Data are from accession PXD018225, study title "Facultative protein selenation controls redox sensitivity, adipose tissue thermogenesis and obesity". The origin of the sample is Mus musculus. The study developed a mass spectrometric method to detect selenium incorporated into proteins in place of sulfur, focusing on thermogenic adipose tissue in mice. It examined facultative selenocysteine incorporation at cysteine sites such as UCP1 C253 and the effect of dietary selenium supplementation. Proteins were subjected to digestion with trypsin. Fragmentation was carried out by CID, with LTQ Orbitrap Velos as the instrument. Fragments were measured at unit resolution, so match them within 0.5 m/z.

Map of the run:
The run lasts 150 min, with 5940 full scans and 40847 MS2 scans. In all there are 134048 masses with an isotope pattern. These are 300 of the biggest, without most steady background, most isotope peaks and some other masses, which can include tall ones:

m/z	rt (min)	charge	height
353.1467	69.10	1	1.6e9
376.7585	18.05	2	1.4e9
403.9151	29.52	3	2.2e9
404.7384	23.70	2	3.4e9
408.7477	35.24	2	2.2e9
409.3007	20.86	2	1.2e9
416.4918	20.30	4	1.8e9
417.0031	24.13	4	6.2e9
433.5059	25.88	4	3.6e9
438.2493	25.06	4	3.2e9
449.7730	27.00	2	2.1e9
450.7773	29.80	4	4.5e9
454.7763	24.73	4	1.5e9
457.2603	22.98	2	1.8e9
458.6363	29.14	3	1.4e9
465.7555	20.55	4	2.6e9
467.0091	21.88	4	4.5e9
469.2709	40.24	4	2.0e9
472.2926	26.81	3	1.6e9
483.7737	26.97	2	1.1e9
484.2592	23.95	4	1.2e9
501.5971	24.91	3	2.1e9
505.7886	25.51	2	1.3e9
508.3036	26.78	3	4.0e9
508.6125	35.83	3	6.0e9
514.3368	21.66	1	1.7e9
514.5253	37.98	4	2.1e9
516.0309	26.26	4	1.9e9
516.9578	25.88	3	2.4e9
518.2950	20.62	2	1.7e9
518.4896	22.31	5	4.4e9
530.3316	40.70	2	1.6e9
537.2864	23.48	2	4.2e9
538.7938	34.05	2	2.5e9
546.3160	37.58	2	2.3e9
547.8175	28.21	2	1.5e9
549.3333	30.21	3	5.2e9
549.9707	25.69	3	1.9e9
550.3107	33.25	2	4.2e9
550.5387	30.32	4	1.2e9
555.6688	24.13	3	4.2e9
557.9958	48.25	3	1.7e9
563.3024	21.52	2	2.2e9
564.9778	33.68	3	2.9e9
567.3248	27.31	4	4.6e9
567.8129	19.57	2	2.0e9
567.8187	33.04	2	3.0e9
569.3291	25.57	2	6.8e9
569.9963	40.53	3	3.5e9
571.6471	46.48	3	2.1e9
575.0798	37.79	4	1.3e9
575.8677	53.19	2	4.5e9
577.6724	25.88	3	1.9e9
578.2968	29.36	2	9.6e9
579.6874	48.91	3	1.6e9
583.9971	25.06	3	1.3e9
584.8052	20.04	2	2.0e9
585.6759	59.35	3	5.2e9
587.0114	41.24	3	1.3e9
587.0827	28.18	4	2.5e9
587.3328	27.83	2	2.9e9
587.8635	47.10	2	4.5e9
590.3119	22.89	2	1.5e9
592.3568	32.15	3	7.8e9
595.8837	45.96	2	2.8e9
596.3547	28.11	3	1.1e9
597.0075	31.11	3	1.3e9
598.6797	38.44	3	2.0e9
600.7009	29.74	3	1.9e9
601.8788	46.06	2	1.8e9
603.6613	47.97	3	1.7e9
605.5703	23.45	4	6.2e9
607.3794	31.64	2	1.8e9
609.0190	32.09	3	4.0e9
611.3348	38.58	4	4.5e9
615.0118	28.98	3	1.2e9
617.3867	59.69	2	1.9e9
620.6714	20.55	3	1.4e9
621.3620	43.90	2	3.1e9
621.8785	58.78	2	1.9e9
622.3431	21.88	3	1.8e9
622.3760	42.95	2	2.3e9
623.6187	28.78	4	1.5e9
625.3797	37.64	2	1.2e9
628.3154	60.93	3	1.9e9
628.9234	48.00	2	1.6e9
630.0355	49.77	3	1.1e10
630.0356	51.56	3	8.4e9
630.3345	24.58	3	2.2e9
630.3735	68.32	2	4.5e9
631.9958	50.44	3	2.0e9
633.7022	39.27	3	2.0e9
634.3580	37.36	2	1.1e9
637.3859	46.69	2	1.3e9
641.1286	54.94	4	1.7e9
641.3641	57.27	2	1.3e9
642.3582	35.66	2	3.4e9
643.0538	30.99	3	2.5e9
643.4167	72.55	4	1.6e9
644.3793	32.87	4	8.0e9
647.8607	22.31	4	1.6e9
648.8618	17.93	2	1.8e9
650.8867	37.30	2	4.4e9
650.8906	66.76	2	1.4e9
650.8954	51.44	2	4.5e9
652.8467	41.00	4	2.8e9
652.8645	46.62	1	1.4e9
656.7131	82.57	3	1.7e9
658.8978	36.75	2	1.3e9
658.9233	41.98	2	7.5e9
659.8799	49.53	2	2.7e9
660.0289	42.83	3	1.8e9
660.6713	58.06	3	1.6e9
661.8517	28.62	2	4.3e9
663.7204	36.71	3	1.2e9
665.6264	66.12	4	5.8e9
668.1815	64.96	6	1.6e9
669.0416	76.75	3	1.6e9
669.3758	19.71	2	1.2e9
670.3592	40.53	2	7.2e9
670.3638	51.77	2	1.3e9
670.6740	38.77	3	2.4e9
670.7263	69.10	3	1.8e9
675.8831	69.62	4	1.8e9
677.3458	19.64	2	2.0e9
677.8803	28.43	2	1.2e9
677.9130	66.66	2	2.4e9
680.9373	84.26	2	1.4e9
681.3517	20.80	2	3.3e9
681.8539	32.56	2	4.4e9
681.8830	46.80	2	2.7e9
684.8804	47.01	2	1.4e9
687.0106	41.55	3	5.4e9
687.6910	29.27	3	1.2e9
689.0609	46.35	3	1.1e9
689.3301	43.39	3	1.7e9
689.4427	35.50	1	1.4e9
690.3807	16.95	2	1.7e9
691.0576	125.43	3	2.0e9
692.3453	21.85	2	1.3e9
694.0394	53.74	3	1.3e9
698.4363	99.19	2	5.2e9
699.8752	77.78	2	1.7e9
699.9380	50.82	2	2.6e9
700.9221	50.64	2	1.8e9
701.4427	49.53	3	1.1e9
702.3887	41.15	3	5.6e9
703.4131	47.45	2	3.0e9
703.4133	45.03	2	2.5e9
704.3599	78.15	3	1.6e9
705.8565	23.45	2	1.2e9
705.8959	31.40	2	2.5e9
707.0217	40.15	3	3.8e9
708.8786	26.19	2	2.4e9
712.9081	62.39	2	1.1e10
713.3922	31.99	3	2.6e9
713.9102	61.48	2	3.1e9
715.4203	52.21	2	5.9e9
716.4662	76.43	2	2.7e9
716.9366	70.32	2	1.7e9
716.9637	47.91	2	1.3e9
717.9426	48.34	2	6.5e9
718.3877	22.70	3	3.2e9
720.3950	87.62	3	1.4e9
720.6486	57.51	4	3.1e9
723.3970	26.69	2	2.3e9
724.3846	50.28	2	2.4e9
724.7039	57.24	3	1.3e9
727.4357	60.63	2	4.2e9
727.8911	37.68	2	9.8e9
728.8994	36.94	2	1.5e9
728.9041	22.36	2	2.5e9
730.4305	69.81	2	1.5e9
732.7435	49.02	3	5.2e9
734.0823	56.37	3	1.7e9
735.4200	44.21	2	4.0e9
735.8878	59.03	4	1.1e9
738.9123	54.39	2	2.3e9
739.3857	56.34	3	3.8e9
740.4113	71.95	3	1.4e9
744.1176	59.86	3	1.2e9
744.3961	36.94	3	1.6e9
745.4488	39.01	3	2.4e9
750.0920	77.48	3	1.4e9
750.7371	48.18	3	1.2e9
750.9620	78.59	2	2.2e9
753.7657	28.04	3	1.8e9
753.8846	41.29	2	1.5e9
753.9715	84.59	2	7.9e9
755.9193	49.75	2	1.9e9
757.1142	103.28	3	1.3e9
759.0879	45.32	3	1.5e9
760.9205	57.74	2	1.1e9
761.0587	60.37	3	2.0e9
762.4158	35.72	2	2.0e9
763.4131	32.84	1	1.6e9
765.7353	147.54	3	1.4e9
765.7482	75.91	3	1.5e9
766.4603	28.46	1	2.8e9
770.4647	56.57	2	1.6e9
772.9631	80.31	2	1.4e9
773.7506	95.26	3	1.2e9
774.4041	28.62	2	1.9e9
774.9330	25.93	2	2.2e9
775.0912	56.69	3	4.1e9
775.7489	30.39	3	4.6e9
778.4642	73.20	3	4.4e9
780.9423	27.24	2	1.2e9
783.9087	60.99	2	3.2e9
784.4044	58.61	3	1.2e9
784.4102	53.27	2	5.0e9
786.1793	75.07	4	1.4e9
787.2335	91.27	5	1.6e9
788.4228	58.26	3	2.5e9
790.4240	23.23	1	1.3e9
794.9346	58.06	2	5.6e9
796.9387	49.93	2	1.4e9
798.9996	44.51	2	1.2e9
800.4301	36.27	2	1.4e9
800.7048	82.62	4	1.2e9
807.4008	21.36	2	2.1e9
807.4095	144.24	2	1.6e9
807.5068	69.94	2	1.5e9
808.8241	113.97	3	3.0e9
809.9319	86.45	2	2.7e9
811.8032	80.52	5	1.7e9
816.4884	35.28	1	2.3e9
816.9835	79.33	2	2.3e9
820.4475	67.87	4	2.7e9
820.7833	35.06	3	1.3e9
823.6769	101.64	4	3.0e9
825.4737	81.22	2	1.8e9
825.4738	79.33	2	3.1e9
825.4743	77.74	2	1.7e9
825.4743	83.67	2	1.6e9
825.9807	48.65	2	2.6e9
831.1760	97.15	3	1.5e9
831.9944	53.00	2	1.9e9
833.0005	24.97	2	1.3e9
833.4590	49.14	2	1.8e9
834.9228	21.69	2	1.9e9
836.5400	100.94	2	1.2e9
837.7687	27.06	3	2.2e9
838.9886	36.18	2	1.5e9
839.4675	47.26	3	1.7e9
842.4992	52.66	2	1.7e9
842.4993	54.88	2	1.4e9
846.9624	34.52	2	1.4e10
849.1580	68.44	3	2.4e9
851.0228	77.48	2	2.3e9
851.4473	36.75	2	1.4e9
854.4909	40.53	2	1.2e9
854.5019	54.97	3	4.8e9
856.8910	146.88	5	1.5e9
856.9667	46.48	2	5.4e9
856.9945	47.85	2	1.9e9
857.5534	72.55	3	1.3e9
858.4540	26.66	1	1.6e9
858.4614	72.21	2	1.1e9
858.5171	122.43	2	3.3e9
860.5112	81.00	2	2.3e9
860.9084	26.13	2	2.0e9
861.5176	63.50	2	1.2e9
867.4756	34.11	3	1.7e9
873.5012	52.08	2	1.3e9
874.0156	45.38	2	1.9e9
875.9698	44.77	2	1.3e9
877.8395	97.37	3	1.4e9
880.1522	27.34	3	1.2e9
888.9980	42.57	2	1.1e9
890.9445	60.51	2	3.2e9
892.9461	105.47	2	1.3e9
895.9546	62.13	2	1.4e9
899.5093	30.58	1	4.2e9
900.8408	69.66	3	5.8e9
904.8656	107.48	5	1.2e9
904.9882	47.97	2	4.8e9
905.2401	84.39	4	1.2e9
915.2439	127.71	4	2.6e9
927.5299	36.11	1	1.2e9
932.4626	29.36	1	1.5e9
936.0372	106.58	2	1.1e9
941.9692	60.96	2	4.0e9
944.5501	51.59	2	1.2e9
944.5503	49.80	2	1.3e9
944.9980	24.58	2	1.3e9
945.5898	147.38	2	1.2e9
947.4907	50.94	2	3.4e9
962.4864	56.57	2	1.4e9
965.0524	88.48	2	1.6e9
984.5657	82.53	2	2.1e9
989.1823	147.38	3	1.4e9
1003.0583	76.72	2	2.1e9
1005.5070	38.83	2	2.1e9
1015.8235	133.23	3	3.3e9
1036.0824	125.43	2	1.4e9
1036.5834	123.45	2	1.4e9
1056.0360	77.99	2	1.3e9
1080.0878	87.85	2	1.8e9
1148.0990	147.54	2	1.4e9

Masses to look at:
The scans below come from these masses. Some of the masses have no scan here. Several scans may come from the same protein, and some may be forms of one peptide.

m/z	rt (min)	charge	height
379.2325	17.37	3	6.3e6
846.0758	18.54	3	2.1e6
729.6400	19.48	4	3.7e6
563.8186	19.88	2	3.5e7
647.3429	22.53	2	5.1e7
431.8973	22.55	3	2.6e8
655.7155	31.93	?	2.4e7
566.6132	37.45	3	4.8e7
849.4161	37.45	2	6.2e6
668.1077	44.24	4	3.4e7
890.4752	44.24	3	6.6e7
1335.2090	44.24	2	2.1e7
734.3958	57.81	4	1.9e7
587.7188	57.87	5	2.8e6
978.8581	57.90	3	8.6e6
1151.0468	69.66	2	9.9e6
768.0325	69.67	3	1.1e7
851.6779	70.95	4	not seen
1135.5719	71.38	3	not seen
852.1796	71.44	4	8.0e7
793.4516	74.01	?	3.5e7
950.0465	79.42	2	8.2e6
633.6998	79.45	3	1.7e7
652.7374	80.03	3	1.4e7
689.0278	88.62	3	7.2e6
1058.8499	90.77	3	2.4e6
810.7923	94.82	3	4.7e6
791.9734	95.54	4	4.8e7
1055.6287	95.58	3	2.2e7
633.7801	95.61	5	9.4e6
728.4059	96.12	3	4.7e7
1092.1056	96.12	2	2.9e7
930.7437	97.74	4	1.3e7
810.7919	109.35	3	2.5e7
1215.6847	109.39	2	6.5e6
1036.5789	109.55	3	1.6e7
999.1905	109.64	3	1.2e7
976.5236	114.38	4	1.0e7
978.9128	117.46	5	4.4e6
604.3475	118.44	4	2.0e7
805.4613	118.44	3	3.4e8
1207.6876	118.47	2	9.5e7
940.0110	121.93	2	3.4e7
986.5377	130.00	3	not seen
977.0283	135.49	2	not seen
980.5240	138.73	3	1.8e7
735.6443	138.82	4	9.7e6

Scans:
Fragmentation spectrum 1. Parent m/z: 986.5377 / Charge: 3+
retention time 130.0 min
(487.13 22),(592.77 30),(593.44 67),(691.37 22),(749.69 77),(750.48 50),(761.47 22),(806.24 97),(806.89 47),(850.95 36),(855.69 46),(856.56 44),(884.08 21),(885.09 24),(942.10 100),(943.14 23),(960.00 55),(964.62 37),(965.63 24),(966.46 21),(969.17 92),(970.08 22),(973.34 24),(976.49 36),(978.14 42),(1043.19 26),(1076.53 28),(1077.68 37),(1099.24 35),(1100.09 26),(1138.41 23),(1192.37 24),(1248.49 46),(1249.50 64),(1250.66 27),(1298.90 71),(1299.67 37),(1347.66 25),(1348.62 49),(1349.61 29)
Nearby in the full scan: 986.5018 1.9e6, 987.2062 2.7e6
Assignment: (tmt)-MVNRLEPDITVIVGDLSDSEASVLR (prob. 0.90)
Protein: Transmembrane protein with metallophosphoesterase domain (Tmppe, D3Z286)
Interpreted peaks:
806.24	b12^2+
749.69	b11^2+
1249.50	y23^2+
855.69	b13^2+
1248.49	y12
1099.24	b18^2+
592.77	b8^2+
1076.53	y10
1347.66	y13
761.47	y7
487.13	b6^2+
884.08	b14^2+

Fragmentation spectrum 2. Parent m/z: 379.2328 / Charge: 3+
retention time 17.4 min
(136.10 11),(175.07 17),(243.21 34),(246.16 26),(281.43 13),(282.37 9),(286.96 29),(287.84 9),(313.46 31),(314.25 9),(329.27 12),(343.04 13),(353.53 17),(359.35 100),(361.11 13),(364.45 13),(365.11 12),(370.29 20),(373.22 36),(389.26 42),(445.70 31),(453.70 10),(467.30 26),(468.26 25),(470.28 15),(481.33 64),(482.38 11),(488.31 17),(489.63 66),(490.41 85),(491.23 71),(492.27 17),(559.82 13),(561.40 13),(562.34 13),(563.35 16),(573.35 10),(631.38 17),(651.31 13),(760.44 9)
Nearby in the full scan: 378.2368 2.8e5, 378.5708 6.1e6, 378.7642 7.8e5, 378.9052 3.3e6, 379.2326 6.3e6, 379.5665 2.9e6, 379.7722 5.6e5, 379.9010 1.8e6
Assignment: (tmt)-VRYELAR (prob. 0.99)
Protein: Basement membrane-specific heparan sulfate proteoglycan core protein (Hspg2, E9PZ16)
Interpreted peaks:
359.35	y3
481.33	b6^2+
389.26	b4^2+
373.22	precursor-18^3+
243.21	b2^2+
445.70	b5^2+
246.16	y2
467.30	b2-18
631.38	b3-17
175.07	y1
488.31	y4
470.28	y4-18
651.31	y5
329.27	b1
136.10	imm Y

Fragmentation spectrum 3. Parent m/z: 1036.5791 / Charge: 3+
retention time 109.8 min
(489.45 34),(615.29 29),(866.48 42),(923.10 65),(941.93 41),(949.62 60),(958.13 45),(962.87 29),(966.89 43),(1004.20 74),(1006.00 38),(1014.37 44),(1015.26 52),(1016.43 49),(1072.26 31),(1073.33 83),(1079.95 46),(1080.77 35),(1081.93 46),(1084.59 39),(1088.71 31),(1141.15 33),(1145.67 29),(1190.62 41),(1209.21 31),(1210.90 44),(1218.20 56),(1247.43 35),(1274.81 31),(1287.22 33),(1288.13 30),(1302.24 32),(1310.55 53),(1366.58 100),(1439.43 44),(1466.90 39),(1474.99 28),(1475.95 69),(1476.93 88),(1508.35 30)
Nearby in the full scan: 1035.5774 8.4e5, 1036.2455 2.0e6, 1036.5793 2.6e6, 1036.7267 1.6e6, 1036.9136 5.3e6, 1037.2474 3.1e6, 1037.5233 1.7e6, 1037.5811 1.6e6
Assignment: (tmt)-EAEEENLNK(tmt)SEISQVFEIALK(tmt) (prob. 0.99)
Protein: Double-stranded RNA-binding protein Staufen homolog 1 (Stau1, Q9Z108)
Interpreted peaks:
1366.58	b20^2+
923.10	b12^2+
949.62	y6
1218.20	b17^2+
1310.55	b19^2+
1079.95	b15^2+
1210.90	y17^2+
966.89	b13^2+
866.48	b11^2+
489.45	y2
1274.81	b18^2+

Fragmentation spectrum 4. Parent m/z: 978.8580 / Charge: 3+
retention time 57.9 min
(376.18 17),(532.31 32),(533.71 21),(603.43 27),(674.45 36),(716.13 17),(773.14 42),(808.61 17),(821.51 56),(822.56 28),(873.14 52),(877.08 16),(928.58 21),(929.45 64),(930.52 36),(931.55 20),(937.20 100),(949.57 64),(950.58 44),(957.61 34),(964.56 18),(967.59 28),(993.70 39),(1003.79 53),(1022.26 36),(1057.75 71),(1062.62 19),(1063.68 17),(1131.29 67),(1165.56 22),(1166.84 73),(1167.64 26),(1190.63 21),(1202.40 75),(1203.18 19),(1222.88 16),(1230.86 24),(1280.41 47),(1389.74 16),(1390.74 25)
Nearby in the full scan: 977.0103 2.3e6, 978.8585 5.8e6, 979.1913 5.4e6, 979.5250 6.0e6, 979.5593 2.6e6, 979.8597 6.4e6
Assignment: (tmt)-NEVLEDHVQHNAEQLGAFAAGVK(tmt) (prob. 0.99)
Protein: Conserved oligomeric Golgi complex subunit 3 (Cog3, Q8CI04)
Interpreted peaks:
937.20	b14^2+
1202.40	b20^2+
1166.84	b19^2+
1057.75	b17^2+
1131.29	b18^2+
929.45	b6
949.57	y8
821.51	y6
1003.79	y17^2+
873.14	b13^2+
1280.41	b22^2+
950.58	y8 isotope
773.14	b11^2+
993.70	b15^2+
674.45	y5
1022.26	b16^2+
930.52	b6 isotope
532.31	y3
822.56	y6 isotope
603.43	y4
1390.74	y12
1230.86	b21^2+
1165.56	b8
1190.63	y10
1062.62	y9
716.13	b10^2+
808.61	b12^2+
376.18	y1
1222.88	y21-18^2+

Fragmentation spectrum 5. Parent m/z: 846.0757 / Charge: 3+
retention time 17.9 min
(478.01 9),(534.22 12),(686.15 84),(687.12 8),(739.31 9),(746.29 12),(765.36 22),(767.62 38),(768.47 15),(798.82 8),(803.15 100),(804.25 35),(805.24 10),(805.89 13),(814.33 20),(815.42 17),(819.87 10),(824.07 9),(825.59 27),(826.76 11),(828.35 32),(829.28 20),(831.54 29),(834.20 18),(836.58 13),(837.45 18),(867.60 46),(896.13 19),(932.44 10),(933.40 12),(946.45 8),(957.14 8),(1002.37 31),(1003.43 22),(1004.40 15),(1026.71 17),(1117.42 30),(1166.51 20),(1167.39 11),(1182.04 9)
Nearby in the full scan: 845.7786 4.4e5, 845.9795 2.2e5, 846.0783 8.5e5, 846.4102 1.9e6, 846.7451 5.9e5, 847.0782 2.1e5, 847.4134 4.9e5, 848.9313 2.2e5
Assignment: (tmt)-RVPPSSTATEDYAEGPDTEER (prob. 0.99)
Protein: Nitric oxide-associated protein 1 (Noa1, Q9JJG9)
Interpreted peaks:
803.15	b13^2+ or y7
686.15	b11^2+
867.60	b14^2+
767.62	b12^2+
1002.37	b17^2+
1117.42	b19^2+
1166.51	y10
896.13	b15^2+
1026.71	y19^2+
836.58	b6-17
746.29	y6
534.22	y4
1167.39	y10 isotope
932.44	y8
478.01	b7^2+
1182.04	b20^2+

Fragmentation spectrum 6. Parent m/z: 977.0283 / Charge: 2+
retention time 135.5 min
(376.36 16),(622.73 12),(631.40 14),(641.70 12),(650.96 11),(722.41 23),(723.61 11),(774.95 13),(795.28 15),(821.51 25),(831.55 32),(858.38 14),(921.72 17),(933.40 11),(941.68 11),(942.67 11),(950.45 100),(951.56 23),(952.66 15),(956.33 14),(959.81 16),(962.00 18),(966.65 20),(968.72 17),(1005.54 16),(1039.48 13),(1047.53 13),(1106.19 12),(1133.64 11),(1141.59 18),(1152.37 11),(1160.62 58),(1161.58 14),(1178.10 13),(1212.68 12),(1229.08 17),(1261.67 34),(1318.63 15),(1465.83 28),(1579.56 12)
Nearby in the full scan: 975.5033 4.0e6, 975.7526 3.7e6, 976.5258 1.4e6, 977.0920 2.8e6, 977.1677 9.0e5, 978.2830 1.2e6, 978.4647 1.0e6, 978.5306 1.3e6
Assignment: no reliable match

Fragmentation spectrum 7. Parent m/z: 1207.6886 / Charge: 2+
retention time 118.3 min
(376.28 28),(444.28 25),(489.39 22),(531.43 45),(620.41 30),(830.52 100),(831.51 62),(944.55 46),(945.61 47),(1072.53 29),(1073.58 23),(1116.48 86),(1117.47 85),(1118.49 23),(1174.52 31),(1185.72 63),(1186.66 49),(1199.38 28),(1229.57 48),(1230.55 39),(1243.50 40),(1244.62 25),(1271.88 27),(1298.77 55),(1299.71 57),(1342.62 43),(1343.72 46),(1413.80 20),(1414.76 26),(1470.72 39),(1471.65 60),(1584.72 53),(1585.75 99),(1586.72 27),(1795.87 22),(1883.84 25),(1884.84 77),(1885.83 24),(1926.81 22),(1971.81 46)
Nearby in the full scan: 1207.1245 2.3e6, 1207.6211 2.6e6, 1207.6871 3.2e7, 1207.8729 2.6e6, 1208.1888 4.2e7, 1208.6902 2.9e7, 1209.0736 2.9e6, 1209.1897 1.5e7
Assignment: (tmt)-TISPQNMDILQNPLMIK(tmt) (prob. 0.99)
Protein: Alpha-N-acetylgalactosaminidase (Naga, Q9QWR8)
Interpreted peaks:
830.52	y5
1116.48	b8
1185.72	y8
831.51	y5 isotope
1298.77	y9
1584.72	b12
1186.66	y8 isotope
1229.57	b9
944.55	y6
531.43	b3
1342.62	b10
1230.55	b9 isotope
1470.72	b11
620.41	y3
1072.53	y7
376.28	y1
1199.38	precursor-17^2+
444.28	b2
1883.84	y14
1073.58	y7 isotope
489.39	y2
1413.80	y10

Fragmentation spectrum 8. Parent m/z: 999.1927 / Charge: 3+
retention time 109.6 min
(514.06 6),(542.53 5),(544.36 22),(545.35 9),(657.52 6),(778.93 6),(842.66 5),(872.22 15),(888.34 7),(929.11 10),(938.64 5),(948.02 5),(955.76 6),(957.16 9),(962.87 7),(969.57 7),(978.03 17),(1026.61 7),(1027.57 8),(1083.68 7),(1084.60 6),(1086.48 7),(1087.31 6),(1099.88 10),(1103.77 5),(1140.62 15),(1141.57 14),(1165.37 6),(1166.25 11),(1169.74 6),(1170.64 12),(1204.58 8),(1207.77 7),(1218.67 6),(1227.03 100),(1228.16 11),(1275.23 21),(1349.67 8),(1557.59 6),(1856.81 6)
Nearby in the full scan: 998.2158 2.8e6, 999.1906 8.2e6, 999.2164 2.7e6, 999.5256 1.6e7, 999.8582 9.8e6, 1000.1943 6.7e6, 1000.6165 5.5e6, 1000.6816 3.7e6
Assignment: (tmt)-C(nem)SATGNPTPMLEWIGGPSGQLPAK(tmt) (prob. 0.90)
Protein: Basement membrane-specific heparan sulfate proteoglycan core protein (Hspg2, E9PZ16)
Interpreted peaks:
1227.03	b21^2+
544.36	y3
1275.23	b22^2+
872.22	b13^2+
1140.62	y10
957.16	b15^2+
1083.68	y9
1026.61	y8
1086.48	b8
888.34	b6
657.52	y4
955.76	y16^2+
1087.31	b8 isotope
1084.60	y9 isotope
778.93	b12^2+
514.06	y8^2+
842.66	y6
542.53	y9^2+
948.02	b15-18^2+

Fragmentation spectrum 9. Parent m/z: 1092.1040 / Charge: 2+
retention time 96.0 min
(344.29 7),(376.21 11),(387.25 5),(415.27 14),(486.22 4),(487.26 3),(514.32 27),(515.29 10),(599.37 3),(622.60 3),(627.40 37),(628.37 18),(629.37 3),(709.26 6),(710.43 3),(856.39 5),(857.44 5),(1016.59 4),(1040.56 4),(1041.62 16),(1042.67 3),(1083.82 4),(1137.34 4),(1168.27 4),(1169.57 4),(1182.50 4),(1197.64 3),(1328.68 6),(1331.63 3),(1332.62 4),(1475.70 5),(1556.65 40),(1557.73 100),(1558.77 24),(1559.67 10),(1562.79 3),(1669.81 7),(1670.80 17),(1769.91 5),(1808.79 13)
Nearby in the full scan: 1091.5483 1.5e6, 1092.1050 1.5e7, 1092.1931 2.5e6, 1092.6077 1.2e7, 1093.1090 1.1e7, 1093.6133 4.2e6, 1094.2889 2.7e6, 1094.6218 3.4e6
Assignment: (tmt)-NAVIPQYQALFSMDK(tmt) (prob. 0.99)
Protein: ATP-dependent clpX-like chaperone, mitochondrial (Clpx, Q9JHS4)
Interpreted peaks:
1556.65	y11
627.40	b4
514.32	b3
628.37	b4 isotope
415.27	b2
376.21	y1
515.29	b3 isotope
1669.81	y12
344.29	b1
709.26	y4
856.39	y5
387.25	a2
1040.56	y7
486.22	a3
1331.63	y9
599.37	a4
1197.64	b9-17
710.43	y4 isotope

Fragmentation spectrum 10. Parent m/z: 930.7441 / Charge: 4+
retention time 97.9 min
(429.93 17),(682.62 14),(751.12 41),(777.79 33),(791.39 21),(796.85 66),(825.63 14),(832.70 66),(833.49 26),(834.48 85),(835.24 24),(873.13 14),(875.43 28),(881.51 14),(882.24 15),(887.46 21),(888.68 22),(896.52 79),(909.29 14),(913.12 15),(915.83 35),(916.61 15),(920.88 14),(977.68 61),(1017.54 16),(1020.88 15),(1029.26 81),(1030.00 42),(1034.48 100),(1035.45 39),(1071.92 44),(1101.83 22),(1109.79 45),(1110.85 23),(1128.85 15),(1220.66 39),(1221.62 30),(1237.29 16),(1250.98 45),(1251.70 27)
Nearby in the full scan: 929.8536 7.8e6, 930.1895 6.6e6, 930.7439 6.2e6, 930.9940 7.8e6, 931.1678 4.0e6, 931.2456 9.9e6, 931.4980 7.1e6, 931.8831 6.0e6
Assignment: (tmt)-ERVEDVPIPVHYPPESQQGLWGGEGLILGYR (prob. 0.90)
Protein: Large ribosomal subunit protein bL28m (Mrpl28, Q9D1B9)
Interpreted peaks:
1034.48	y10
834.48	b20^3+
1029.26	y19^2+
896.52	b21^3+
832.70	b12^2+
977.68	y9
1250.98	b20^2+
1071.92	b27^3+
751.12	b11^2+
1035.45	y10 isotope
1220.66	y11
777.79	b18^3+
1221.62	y11 isotope
791.39	y7
429.93	b5^2+
1017.54	y10-17
682.62	b10^2+

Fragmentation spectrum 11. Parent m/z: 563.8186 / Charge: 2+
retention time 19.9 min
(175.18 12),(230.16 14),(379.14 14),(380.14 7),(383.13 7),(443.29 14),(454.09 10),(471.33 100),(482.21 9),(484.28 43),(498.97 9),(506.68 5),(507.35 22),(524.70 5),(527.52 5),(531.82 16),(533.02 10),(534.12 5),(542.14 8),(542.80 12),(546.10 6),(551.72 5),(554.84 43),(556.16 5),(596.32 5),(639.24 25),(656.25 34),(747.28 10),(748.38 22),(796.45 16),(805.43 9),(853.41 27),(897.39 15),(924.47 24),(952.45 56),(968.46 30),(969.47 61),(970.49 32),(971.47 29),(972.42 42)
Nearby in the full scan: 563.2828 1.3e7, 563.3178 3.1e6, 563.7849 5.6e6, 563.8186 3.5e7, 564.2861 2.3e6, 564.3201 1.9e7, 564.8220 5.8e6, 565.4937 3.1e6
Assignment: (ac)-AK(tmt)PC(nem)GVR (prob. 0.98)
Protein: Proteasome activator complex subunit 2 (Psme2, P97372)
Interpreted peaks:
471.33	b2
952.45	b6
554.84	precursor-18^2+
656.25	y5
853.41	b5
639.24	y5-17
924.47	a6
507.35	y6^2+
796.45	b4
443.29	a2
175.18	y1
542.14	y4-17

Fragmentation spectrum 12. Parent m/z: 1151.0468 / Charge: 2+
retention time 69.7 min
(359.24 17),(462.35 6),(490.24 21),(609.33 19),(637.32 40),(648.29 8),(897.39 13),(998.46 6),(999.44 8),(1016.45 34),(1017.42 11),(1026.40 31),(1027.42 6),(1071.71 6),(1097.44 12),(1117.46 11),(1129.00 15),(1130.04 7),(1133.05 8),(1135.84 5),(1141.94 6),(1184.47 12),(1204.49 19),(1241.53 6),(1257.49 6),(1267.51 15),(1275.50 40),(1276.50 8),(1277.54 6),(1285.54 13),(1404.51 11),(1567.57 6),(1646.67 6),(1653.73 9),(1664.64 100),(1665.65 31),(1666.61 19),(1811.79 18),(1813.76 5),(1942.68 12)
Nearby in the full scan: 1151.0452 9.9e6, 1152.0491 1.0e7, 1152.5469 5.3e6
Assignment: (tmt)-EMFPYEASTPTGISASC(nem)R (prob. 0.99)
Protein: Lamina-associated polypeptide 2, isoforms beta/delta/epsilon/gamma (Tmpo, Q61029)
Interpreted peaks:
1664.64	y15
637.32	b3
1275.50	y12
1016.45	y9
1026.40	b6
1665.65	y15 isotope
490.24	y3 or b2
609.33	a3
1204.49	y11
1811.79	y16 or b15
359.24	b1
1267.51	b9-18
1285.54	b9
897.39	b5
1097.44	b7
1942.68	y17
1184.47	b8
1017.42	y9 isotope
1404.51	y13
1117.46	y10
1653.73	b13
648.29	y5
999.44	y9-17
1276.50	y12 isotope
1027.42	b6 isotope
1567.57	y14
1141.94	precursor-18^2+
462.35	a2
1646.67	y15-18

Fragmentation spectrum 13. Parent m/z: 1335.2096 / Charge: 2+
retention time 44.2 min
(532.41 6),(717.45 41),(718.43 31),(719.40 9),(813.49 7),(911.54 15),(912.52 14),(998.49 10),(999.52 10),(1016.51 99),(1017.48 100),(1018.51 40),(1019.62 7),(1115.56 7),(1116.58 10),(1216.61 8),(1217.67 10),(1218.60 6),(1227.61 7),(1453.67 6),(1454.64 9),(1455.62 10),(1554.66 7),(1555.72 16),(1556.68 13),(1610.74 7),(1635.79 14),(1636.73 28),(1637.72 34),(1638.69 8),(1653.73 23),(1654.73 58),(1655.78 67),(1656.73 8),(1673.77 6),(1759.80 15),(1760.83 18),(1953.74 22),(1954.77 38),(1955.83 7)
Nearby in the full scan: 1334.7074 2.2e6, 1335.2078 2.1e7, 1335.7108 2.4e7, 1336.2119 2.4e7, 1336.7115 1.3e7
Assignment: (tmt)-AASAGPQVSC(nem)VQTVPSDGQGVK(tmt) (prob. 0.90)
Protein: EH domain-binding protein 1-like protein 1 (Ehbp1l1, Q99MS7)
Interpreted peaks:
1016.51	y8
717.45	y5
1637.72	b14-17 isotope
1636.73	b14-17
1653.73	b14
911.54	b8
1635.79	b14-18
999.52	y8-17
998.49	b9
1216.61	y10
1115.56	y9
1554.66	b13
1453.67	b12
532.41	y3

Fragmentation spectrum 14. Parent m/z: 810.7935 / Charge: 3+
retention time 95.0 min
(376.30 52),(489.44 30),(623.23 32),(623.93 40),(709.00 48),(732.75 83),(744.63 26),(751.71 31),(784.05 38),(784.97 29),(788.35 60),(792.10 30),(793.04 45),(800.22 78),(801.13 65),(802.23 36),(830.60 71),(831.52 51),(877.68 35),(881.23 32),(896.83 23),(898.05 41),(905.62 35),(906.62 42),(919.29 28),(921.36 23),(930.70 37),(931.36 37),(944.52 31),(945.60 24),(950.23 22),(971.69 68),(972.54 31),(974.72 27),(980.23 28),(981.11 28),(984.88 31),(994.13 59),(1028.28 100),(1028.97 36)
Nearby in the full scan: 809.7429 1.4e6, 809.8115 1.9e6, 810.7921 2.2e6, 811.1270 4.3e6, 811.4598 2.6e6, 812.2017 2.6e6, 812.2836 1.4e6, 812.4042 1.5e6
Relative to scan 7, this peptide measures about 16.00 Da heavier. Shared peaks include that scan's y1, y2, y5 and y6.
Assignment: (tmt)-TISPQNM(ox)DILQNPLMIK(tmt) (prob. 0.90)
Protein: Alpha-N-acetylgalactosaminidase (Naga, Q9QWR8)
Interpreted peaks:
1028.28	b16^2+
830.60	y5
971.69	b15^2+
994.13	y15^2+
376.30	y1
623.23	b9^2+
944.52	y6
792.10	b12-18^2+
489.44	y2
945.60	y6 isotope

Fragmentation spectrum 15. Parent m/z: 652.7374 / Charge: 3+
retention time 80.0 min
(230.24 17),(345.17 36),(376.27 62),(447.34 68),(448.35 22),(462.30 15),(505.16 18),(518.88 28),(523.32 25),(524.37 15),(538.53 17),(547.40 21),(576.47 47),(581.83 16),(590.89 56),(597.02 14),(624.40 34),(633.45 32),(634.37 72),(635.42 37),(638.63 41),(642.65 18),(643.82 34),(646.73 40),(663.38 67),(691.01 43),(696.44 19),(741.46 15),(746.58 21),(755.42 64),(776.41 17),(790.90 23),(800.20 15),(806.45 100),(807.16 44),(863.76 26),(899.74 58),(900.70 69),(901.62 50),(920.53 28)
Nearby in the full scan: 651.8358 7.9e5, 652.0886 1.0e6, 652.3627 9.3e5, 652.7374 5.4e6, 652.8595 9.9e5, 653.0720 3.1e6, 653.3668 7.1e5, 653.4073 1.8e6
Assignment: (tmt)-DLRVPLIGSLSEAK(tmt) (prob. 0.99)
Protein: Glutaminyl-peptide cyclotransferase-like protein (Qpctl, Q8BH73)
Interpreted peaks:
806.45	y13^2+
447.34	y2
663.38	y4
755.42	b12^2+
376.27	y1
590.89	b9^2+
576.47	y3
691.01	b11^2+
646.73	precursor-18^3+
345.17	b1
920.53	y7
518.88	b7^2+
790.90	b13^2+
448.35	y2 isotope
746.58	b12-18^2+
547.40	b8^2+
696.44	b4-17
776.41	y5
538.53	b8-18^2+
581.83	b9-18^2+
462.30	b6^2+

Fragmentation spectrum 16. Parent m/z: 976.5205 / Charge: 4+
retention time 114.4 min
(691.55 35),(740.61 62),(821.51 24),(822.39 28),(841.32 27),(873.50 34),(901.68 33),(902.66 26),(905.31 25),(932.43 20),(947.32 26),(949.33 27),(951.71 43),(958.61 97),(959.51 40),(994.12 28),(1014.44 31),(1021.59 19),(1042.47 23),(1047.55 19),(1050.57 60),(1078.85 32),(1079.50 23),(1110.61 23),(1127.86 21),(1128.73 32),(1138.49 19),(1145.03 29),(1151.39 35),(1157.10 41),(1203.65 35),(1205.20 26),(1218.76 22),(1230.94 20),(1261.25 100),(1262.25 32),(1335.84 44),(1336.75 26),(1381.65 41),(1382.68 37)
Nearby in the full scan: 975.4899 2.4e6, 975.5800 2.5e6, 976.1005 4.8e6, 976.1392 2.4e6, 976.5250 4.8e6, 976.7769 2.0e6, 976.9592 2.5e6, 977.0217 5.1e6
Assignment: (tmt)-EGLMVGHQ(deam)PSTLPPELPSGPPGLPSSPLPEEVLGTR (prob. 0.40)
Protein: Rho guanine nucleotide exchange factor 40 (Arhgef40, Q3UPH7), if the peptide is right
Interpreted peaks:
1050.57	y21^2+
1381.65	y13
1382.68	y13 isotope
691.55	y13^2+
873.50	y17^2+
994.12	y20^2+
1205.20	b22^2+
1079.50	b19^2+
1110.61	y10

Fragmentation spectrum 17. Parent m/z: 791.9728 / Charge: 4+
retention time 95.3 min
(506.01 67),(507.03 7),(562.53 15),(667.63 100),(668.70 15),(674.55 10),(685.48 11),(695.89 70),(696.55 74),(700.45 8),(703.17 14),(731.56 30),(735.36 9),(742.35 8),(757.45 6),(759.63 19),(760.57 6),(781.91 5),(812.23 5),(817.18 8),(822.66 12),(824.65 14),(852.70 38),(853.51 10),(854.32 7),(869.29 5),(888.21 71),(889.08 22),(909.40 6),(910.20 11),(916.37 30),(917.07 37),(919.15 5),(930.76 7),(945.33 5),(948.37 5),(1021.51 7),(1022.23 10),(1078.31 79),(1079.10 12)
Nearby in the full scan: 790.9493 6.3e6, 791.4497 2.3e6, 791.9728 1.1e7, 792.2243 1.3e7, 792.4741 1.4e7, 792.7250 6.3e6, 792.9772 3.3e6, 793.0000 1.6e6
Assignment: (tmt)-LTAGLGPPPTAAAGLDAAGPLLPGRPQVK(tmt) (prob. 0.90)
Protein: Carboxypeptidase D (Cpd, O89001)
Interpreted peaks:
667.63	y10^2+
1078.31	b22^2+
888.21	b18^2+
695.89	y11^2+
506.01	y7^2+
852.70	b17^2+
731.56	y12^2+
916.37	b19^2+
759.63	b15^2+
562.53	y8^2+
703.17	b14^2+
824.65	y14^2+
685.48	b5
674.55	b13^2+
742.35	b6
700.45	y4
817.18	b16^2+
1021.51	b21^2+
909.40	y16^2+
945.33	y17^2+

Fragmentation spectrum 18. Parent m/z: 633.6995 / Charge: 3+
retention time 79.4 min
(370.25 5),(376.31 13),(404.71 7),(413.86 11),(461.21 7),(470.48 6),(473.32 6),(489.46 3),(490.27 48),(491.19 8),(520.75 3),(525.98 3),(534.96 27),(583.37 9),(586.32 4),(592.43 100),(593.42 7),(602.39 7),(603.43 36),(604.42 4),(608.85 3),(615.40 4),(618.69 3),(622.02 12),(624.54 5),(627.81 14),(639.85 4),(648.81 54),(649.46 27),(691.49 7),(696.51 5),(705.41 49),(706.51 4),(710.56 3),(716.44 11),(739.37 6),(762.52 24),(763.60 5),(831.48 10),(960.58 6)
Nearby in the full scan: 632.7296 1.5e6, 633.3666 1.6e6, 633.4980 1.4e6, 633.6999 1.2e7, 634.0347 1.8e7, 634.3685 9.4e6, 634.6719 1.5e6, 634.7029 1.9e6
Assignment: (tmt)-GIMAHSLEDLLNK(tmt) (prob. 0.99)
Protein: Lipid transferase CIDEC (Cidec, P56198)
Interpreted peaks:
592.43	b9^2+
648.81	b10^2+
705.41	b11^2+
490.27	y2
603.43	y3
534.96	b8^2+
649.46	y9^2+
762.52	b12^2+
627.81	precursor-18^3+
376.31	y1
413.86	b6^2+
716.44	y4
831.48	y5
583.37	b9-18^2+
491.19	y2 isotope
602.39	b4
473.32	y2-17
739.37	b5
960.58	y6
470.48	b7^2+
370.25	b5^2+
604.42	y3 isotope
586.32	y3-17

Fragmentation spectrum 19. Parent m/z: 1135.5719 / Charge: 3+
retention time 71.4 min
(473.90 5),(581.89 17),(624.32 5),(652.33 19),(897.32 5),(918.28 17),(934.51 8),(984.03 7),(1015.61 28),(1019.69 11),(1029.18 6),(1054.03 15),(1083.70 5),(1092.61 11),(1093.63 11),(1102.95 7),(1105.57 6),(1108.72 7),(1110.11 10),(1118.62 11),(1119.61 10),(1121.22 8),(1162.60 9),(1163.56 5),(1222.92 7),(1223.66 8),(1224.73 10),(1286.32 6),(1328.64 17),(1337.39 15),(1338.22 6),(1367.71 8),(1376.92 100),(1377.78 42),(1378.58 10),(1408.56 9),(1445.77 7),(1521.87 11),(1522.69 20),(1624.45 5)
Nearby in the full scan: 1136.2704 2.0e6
Assignment: (tmt)-MPGHPPLPEIPSEMGVC(nem)DSEK(tmt)PESTR at M+1 (prob. 0.90)
Protein: Golgi-specific brefeldin A-resistance guanine nucleotide exchange factor 1 (Gbf1, Q6DFZ1)
Interpreted peaks:
1376.92	y22^2+
1015.61	y25^3+
1522.69	y25^2+
652.33	b4
918.28	y22^3+
581.89	y8^2+
1328.64	y21^2+
1110.11	y17^2+
1162.60	y8
1408.56	b21^2+
1222.92	y19^2+
624.32	a4
897.32	y13^2+
473.90	y6^2+
1163.56	y8 isotope

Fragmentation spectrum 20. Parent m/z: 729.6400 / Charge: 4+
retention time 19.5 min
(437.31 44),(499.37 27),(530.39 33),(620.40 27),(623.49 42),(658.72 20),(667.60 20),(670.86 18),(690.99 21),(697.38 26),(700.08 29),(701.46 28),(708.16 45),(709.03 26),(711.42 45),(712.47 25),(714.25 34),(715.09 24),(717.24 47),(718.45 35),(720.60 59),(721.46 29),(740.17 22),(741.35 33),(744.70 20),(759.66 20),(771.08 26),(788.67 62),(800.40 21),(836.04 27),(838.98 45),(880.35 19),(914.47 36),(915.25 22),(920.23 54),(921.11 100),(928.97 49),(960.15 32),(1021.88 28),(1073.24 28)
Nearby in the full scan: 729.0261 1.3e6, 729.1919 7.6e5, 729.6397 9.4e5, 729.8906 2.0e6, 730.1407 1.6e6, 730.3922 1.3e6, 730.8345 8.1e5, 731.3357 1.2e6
Assignment: (tmt)-QQREPELETTGTAGEGEAAAAGK(tmt)R (prob. 0.90)
Protein: ATP-dependent RNA helicase DDX51 (Ddx51, Q6P9R1)
Interpreted peaks:
788.67	y15^2+
928.97	b15^2+
838.98	y16^2+
437.31	y7^2+
623.49	y11^2+
530.39	y9^2+
960.15	y18^2+
1073.24	y20^2+
1021.88	b17^2+
499.37	b6^2+
620.40	b8^2+
836.04	b13^2+
800.40	b12^2+
658.72	y12^2+
670.86	b9^2+

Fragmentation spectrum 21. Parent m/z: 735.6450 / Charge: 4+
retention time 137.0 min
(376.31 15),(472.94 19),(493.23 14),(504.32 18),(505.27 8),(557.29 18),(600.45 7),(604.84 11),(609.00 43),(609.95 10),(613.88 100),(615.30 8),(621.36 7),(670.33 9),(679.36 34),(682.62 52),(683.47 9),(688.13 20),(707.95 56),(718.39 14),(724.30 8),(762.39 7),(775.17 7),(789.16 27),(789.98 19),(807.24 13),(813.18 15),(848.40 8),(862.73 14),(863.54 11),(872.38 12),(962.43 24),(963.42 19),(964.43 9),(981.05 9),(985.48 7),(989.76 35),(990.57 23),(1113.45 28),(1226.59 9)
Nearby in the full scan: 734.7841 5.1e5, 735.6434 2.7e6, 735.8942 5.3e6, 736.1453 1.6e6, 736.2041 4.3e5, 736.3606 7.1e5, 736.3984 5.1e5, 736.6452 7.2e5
Assignment: (tmt)-GVGMGMTVPVSFALFPNEDGSLQK(tmt) (prob. 0.90)
Protein: Heme-binding protein 1 (Hebp1, Q9R257)
Interpreted peaks:
682.62	y10^2+
609.00	y9^2+
989.76	y16^2+
789.16	b14^2+
962.43	b8
688.13	b12-18^2+
963.42	b8 isotope
504.32	y2
376.31	y1
862.73	b15^2+
505.27	y2 isotope
848.40	y13^2+
600.45	y3-17
762.39	b6

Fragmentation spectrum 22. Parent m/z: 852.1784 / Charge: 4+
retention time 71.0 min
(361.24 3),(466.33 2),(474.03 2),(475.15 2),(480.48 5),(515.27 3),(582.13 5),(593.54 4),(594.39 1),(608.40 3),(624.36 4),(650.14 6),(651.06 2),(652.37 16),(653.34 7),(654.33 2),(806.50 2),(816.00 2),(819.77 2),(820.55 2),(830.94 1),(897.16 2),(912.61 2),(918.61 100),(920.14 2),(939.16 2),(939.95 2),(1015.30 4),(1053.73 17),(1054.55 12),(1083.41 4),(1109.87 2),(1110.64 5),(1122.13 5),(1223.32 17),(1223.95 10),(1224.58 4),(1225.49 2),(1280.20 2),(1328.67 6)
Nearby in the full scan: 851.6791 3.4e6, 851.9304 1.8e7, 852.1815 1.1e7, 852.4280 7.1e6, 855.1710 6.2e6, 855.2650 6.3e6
Assignment: (tmt)-MPGHPPLPEIPSEMGVC(nem)DSEK(tmt)PESTR at M+2 (prob. 0.90)
Protein: Golgi-specific brefeldin A-resistance guanine nucleotide exchange factor 1 (Gbf1, Q6DFZ1)
Interpreted peaks:
918.61	y22^3+
1053.73	y16^2+
1223.32	y19^2+
652.37	b4
653.34	b4 isotope
650.14	b10^2+
480.48	b7^2+
582.13	y8^2+
593.54	b9^2+
1015.30	y25^3+
624.36	a4
515.27	b3
361.24	b1
897.16	y13^2+

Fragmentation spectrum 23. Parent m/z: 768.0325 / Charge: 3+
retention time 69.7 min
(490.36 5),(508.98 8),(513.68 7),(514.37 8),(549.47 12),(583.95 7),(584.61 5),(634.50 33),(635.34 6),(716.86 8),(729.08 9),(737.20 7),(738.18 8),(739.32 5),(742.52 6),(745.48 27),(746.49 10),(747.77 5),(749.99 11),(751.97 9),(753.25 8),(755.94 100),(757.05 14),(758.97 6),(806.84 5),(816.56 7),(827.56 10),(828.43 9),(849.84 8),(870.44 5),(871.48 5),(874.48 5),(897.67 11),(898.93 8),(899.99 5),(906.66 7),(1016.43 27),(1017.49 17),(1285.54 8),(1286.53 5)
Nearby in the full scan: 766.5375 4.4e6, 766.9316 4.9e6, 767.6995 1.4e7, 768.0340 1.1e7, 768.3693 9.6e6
Assignment: (tmt)-EMFPYEASTPTGISASC(nem)R at M+1 (prob. 0.55)
Protein: Lamina-associated polypeptide 2, isoforms beta/delta/epsilon/gamma (Tmpo, Q61029), if the peptide is right
Interpreted peaks:
634.50	b9-18^2+
1016.43	y9
1017.49	y9 isotope
549.47	b7^2+
827.56	b13^2+
508.98	y9^2+
1285.54	b9
742.52	b11^2+
1286.53	b9 isotope

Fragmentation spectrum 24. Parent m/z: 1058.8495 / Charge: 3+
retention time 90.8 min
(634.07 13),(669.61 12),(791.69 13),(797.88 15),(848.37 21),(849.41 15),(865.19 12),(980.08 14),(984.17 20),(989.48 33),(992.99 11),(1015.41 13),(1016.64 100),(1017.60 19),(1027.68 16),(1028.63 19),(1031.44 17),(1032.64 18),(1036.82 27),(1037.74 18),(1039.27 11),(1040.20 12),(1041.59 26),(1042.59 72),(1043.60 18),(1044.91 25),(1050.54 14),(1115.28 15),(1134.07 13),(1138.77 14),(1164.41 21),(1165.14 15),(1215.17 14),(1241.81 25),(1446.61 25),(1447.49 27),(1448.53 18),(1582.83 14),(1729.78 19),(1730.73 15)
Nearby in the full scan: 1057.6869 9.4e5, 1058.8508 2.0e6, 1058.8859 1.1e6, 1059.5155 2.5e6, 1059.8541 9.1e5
Assignment: (tmt)-VVVPAIEEAEADEFPTDGEVTAQEEDR (prob. 0.60)
Protein: Pescadillo homolog (Pes1, Q9EQ61), if the peptide is right
Interpreted peaks:
1447.49	y13 isotope
1446.61	y13
848.37	y7
1164.41	b20^2+
634.07	b10^2+
791.69	b13^2+
865.19	b14^2+
669.61	b11^2+

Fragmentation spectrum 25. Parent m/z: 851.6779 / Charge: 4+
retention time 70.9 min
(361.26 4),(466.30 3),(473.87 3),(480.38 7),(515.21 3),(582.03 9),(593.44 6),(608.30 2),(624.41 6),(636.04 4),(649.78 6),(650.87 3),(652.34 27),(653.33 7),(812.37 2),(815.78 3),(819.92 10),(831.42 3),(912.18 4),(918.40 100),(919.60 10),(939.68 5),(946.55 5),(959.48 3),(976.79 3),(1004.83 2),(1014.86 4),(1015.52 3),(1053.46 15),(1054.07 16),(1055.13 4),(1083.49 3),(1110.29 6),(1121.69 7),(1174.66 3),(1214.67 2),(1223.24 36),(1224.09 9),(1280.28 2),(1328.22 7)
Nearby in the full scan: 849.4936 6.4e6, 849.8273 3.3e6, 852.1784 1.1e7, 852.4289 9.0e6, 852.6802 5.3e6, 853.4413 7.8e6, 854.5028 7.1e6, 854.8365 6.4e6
Assignment: (tmt)-MPGHPPLPEIPSEMGVC(nem)DSEK(tmt)PESTR (prob. 0.99)
Protein: Golgi-specific brefeldin A-resistance guanine nucleotide exchange factor 1 (Gbf1, Q6DFZ1)
Interpreted peaks:
918.40	y22^3+
1223.24	y19^2+
652.34	b4
1053.46	y16^2+
582.03	y8^2+
1328.22	y21^2+
653.33	b4 isotope
480.38	b7^2+
1121.69	b18^2+
1110.29	y17^2+
593.44	b9^2+
946.55	y6
361.26	b1
515.21	b3
473.87	y6^2+
1174.66	y18^2+
959.48	b7
831.42	y12^2+

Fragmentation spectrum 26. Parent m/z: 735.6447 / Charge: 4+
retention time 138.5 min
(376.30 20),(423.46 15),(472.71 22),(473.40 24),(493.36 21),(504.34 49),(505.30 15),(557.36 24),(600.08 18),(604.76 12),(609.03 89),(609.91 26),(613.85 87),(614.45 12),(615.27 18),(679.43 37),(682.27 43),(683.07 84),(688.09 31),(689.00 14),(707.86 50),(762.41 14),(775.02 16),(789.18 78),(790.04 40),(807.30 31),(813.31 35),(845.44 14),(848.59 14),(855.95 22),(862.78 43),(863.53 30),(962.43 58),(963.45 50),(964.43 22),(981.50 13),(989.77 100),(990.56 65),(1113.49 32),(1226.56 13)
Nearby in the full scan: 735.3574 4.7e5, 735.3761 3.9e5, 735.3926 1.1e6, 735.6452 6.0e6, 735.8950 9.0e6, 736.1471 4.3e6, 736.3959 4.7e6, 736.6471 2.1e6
Same precursor as scan 21, but 2 min later. Shared peaks include that scan's b6, b8, b14^2+, b15^2+, y1, y2, y9^2+ and y16^2+.
Assignment: (tmt)-GVGMGMTVPVSFALFPNEDGSLQK(tmt) (prob. 0.90)
Protein: Heme-binding protein 1 (Hebp1, Q9R257)
Interpreted peaks:
989.77	y16^2+
609.03	y9^2+
789.18	b14^2+
962.43	b8
504.34	y2
862.78	b15^2+
688.09	b12-18^2+
863.53	b7
376.30	y1
505.30	y2 isotope
845.44	b7-18
762.41	b6

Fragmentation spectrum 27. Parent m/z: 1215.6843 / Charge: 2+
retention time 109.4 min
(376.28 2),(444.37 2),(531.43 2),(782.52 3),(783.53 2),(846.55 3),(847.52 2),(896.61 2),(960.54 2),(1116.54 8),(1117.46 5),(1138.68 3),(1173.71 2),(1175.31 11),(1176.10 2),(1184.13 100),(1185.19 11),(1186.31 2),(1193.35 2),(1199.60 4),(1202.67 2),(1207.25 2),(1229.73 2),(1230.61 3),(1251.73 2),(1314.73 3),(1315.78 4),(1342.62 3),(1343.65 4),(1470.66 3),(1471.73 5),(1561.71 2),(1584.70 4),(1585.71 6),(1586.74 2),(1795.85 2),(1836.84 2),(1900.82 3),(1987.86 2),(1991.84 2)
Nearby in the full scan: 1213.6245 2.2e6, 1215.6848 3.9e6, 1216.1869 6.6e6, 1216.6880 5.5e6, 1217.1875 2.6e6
Compared with scan 7, the neutral mass is about 15.99 Da heavier. Shared peaks include that scan's b2, b3, b8, b9, b10, b11, b12 and y1. Shifted by that mass: scan 7's y5 to 846.55, y6 to 960.54.
Assignment: (tmt)-TISPQNMDILQNPLM(ox)IK(tmt) (prob. 0.90)
Protein: Alpha-N-acetylgalactosaminidase (Naga, Q9QWR8)
Interpreted peaks:
1116.54	b8
1117.46	b8 isotope
1584.70	b12
846.55	y5
1342.62	b10
1470.66	b11
444.37	b2
531.43	b3
1229.73	b9
960.54	y6
376.28	y1

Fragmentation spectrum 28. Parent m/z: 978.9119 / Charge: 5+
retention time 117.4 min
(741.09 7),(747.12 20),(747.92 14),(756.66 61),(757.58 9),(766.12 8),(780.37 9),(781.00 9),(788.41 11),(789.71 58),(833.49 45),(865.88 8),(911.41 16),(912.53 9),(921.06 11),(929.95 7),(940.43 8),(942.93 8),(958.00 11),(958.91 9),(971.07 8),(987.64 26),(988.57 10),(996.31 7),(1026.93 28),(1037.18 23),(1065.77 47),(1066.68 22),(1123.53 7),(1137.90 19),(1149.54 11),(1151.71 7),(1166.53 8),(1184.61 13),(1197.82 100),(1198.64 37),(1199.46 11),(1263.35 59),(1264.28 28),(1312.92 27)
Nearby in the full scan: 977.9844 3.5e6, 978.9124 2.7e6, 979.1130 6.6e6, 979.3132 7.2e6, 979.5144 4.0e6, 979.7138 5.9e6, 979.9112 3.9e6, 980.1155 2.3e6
Assignment: (tmt)-VNTEDK(tmt)NSALTVQDVGHVMPGGMMC(nem)IVK(tmt)PDGLPQLC(nem)R (prob. 0.99)
Protein: Disco-interacting protein 2 homolog B (Dip2b, Q3UH60)
Interpreted peaks:
1197.82	y18^2+
1263.35	y19^2+
789.71	b18^3+
1065.77	b16^2+
833.49	b19^3+
1312.92	y20^2+
987.64	b14^2+
1037.18	b15^2+
1137.90	b27^3+
911.41	y7
788.41	b5
912.53	y7 isotope
940.43	y22^3+
766.12	b10^2+
741.09	y10^2+
929.95	b13^2+
1123.53	y9

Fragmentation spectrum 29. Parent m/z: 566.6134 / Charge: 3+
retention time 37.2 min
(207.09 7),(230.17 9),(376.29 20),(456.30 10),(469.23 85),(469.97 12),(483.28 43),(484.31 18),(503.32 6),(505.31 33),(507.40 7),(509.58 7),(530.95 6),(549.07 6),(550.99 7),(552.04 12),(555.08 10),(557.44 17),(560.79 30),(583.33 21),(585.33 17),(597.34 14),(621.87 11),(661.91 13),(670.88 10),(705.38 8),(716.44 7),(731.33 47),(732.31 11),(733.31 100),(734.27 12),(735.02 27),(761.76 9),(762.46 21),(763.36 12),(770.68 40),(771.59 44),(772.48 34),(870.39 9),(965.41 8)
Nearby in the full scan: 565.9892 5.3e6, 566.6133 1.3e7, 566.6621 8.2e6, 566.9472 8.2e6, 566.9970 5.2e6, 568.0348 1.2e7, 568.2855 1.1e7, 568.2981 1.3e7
Assignment: (tmt)-WSC(nem)PHC(nem)EK(tmt) (prob. 0.99)
Protein: Chromodomain-helicase-DNA-binding protein 4 (Chd4, Q6PDQ2) (or a close relative)
Interpreted peaks:
733.31	y3
731.33	b3
483.28	b5^2+
505.31	y2
560.79	precursor-18^3+
376.29	y1
597.34	b6^2+
661.91	b7^2+
734.27	y3 isotope
732.31	b3 isotope
870.39	y4
965.41	b5
716.44	y3-17
503.32	b2

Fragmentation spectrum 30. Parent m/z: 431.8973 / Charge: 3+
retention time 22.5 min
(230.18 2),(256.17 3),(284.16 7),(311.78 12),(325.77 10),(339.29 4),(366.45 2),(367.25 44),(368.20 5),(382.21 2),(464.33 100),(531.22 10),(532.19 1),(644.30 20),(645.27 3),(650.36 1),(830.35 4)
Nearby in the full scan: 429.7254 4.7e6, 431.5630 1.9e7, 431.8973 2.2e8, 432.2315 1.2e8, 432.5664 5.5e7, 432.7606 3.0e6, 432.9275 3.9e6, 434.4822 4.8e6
Assignment: (tmt)-HPWIC(nem)QR (prob. 0.98)
Protein: Calcium/calmodulin-dependent protein kinase type II subunit delta (Camk2d, Q6PHZ2)
Interpreted peaks:
464.33	y6^2+ or b2
367.25	b1
644.30	y4
325.77	b3^2+
531.22	y3
368.20	b1 isotope
339.29	a1
830.35	y5
645.27	y4 isotope
382.21	b4^2+
650.36	b3
532.19	y3 isotope

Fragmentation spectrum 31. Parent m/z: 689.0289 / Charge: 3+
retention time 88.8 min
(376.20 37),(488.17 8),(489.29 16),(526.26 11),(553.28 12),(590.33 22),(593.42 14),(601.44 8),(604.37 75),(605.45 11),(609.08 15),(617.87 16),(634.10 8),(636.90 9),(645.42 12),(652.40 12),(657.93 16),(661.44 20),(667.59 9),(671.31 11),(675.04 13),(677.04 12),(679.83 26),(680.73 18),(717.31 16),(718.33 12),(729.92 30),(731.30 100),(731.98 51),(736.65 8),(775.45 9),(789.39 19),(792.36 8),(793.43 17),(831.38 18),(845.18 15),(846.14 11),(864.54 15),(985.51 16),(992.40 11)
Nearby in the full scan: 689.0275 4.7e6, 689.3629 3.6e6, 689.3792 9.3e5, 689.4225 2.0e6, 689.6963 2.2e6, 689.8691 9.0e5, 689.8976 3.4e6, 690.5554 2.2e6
Assignment: (ac)-ADHVQSLAQLENLC(nem)K(tmt) (prob. 0.99)
Protein: Exportin-7 (Xpo7, Q9EPK7)
Interpreted peaks:
731.30	b13^2+
604.37	y2
376.20	y1
831.38	y4
793.43	b7
617.87	b11^2+
717.31	y3
864.54	b8
609.08	b11-18^2+
593.42	b5
675.04	b12^2+
553.28	b10^2+
605.45	y2 isotope
992.40	b9
636.90	y8^2+
601.44	y7^2+

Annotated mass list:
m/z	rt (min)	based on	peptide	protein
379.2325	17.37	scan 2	(tmt)-VRYELAR	Hspg2
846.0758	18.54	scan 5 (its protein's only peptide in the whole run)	(tmt)-RVPPSSTATEDYAEGPDTEER	Noa1 (rests on one peptide)
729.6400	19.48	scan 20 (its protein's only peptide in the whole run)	(tmt)-QQREPELETTGTAGEGEAAAAGK(tmt)R	Ddx51 (rests on one peptide)
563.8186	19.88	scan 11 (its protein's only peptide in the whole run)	(ac)-AK(tmt)PC(nem)GVR	Psme2 (rests on one peptide)
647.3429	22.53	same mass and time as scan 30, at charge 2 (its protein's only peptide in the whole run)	(tmt)-HPWIC(nem)QR	Camk2d (rests on one peptide)
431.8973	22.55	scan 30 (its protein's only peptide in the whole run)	(tmt)-HPWIC(nem)QR	Camk2d (rests on one peptide)
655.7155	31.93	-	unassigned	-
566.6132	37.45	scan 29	(tmt)-WSC(nem)PHC(nem)EK(tmt)	Chd4 (or a close relative)
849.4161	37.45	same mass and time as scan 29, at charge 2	(tmt)-WSC(nem)PHC(nem)EK(tmt)	Chd4 (or a close relative)
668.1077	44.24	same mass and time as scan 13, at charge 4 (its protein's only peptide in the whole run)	(tmt)-AASAGPQVSC(nem)VQTVPSDGQGVK(tmt)	Ehbp1l1 (rests on one peptide)
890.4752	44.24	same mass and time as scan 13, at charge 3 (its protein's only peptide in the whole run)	(tmt)-AASAGPQVSC(nem)VQTVPSDGQGVK(tmt)	Ehbp1l1 (rests on one peptide)
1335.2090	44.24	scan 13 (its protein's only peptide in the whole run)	(tmt)-AASAGPQVSC(nem)VQTVPSDGQGVK(tmt)	Ehbp1l1 (rests on one peptide)
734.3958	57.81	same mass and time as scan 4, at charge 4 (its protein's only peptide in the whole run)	(tmt)-NEVLEDHVQHNAEQLGAFAAGVK(tmt)	Cog3 (rests on one peptide)
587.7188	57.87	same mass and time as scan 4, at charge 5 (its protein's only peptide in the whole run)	(tmt)-NEVLEDHVQHNAEQLGAFAAGVK(tmt)	Cog3 (rests on one peptide)
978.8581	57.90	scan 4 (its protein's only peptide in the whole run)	(tmt)-NEVLEDHVQHNAEQLGAFAAGVK(tmt)	Cog3 (rests on one peptide)
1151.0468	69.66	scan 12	(tmt)-EMFPYEASTPTGISASC(nem)R	Tmpo
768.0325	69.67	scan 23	(tmt)-EMFPYEASTPTGISASC(nem)R at M+1 (uncertain)	Tmpo, if the peptide is right
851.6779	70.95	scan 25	(tmt)-MPGHPPLPEIPSEMGVC(nem)DSEK(tmt)PESTR	Gbf1
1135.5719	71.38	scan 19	(tmt)-MPGHPPLPEIPSEMGVC(nem)DSEK(tmt)PESTR at M+1	Gbf1
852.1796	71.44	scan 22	(tmt)-MPGHPPLPEIPSEMGVC(nem)DSEK(tmt)PESTR at M+2	Gbf1
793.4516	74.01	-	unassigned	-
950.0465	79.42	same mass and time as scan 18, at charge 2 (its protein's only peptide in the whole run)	(tmt)-GIMAHSLEDLLNK(tmt)	Cidec (rests on one peptide)
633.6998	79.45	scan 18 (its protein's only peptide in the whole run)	(tmt)-GIMAHSLEDLLNK(tmt)	Cidec (rests on one peptide)
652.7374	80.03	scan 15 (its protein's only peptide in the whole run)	(tmt)-DLRVPLIGSLSEAK(tmt)	Qpctl (rests on one peptide)
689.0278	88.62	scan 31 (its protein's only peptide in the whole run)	(ac)-ADHVQSLAQLENLC(nem)K(tmt)	Xpo7 (rests on one peptide)
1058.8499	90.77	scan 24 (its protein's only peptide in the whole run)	(tmt)-VVVPAIEEAEADEFPTDGEVTAQEEDR (uncertain)	Pes1, if the peptide is right (rests on one peptide)
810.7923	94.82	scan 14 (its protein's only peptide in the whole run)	(tmt)-TISPQNM(ox)DILQNPLMIK(tmt)	Naga (rests on one peptide)
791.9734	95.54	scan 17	(tmt)-LTAGLGPPPTAAAGLDAAGPLLPGRPQVK(tmt)	Cpd
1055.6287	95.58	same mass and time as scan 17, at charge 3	(tmt)-LTAGLGPPPTAAAGLDAAGPLLPGRPQVK(tmt)	Cpd
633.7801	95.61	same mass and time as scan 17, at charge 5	(tmt)-LTAGLGPPPTAAAGLDAAGPLLPGRPQVK(tmt)	Cpd
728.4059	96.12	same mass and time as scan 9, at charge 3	(tmt)-NAVIPQYQALFSMDK(tmt)	Clpx
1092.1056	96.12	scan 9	(tmt)-NAVIPQYQALFSMDK(tmt)	Clpx
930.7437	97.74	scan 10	(tmt)-ERVEDVPIPVHYPPESQQGLWGGEGLILGYR	Mrpl28
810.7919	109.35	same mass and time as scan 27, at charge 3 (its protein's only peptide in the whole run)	(tmt)-TISPQNMDILQNPLM(ox)IK(tmt)	Naga (rests on one peptide)
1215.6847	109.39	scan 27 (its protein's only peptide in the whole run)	(tmt)-TISPQNMDILQNPLM(ox)IK(tmt)	Naga (rests on one peptide)
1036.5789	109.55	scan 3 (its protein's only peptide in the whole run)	(tmt)-EAEEENLNK(tmt)SEISQVFEIALK(tmt)	Stau1 (rests on one peptide)
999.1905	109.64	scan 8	(tmt)-C(nem)SATGNPTPMLEWIGGPSGQLPAK(tmt)	Hspg2
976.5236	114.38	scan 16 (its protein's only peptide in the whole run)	(tmt)-EGLMVGHQ(deam)PSTLPPELPSGPPGLPSSPLPEEVLGTR (only a guess)	Arhgef40, if the peptide is right (rests on one peptide)
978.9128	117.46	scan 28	(tmt)-VNTEDK(tmt)NSALTVQDVGHVMPGGMMC(nem)IVK(tmt)PDGLPQLC(nem)R	Dip2b
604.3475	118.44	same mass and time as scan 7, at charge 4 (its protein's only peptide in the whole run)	(tmt)-TISPQNMDILQNPLMIK(tmt)	Naga (rests on one peptide)
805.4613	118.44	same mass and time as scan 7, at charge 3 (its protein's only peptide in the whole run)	(tmt)-TISPQNMDILQNPLMIK(tmt)	Naga (rests on one peptide)
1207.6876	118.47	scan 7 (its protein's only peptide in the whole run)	(tmt)-TISPQNMDILQNPLMIK(tmt)	Naga (rests on one peptide)
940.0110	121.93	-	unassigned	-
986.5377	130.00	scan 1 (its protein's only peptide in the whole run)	(tmt)-MVNRLEPDITVIVGDLSDSEASVLR	Tmppe (rests on one peptide)
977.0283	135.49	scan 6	unassigned	-
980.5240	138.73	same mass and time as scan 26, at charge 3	(tmt)-GVGMGMTVPVSFALFPNEDGSLQK(tmt)	Hebp1
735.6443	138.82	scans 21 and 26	(tmt)-GVGMGMTVPVSFALFPNEDGSLQK(tmt)	Hebp1

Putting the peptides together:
- Scans 2 and 8: 2 peptides of Basement membrane-specific heparan sulfate proteoglycan core protein (Hspg2, E9PZ16). These scans cover residues 618-624 and 1886-1909 of its 4383 residues.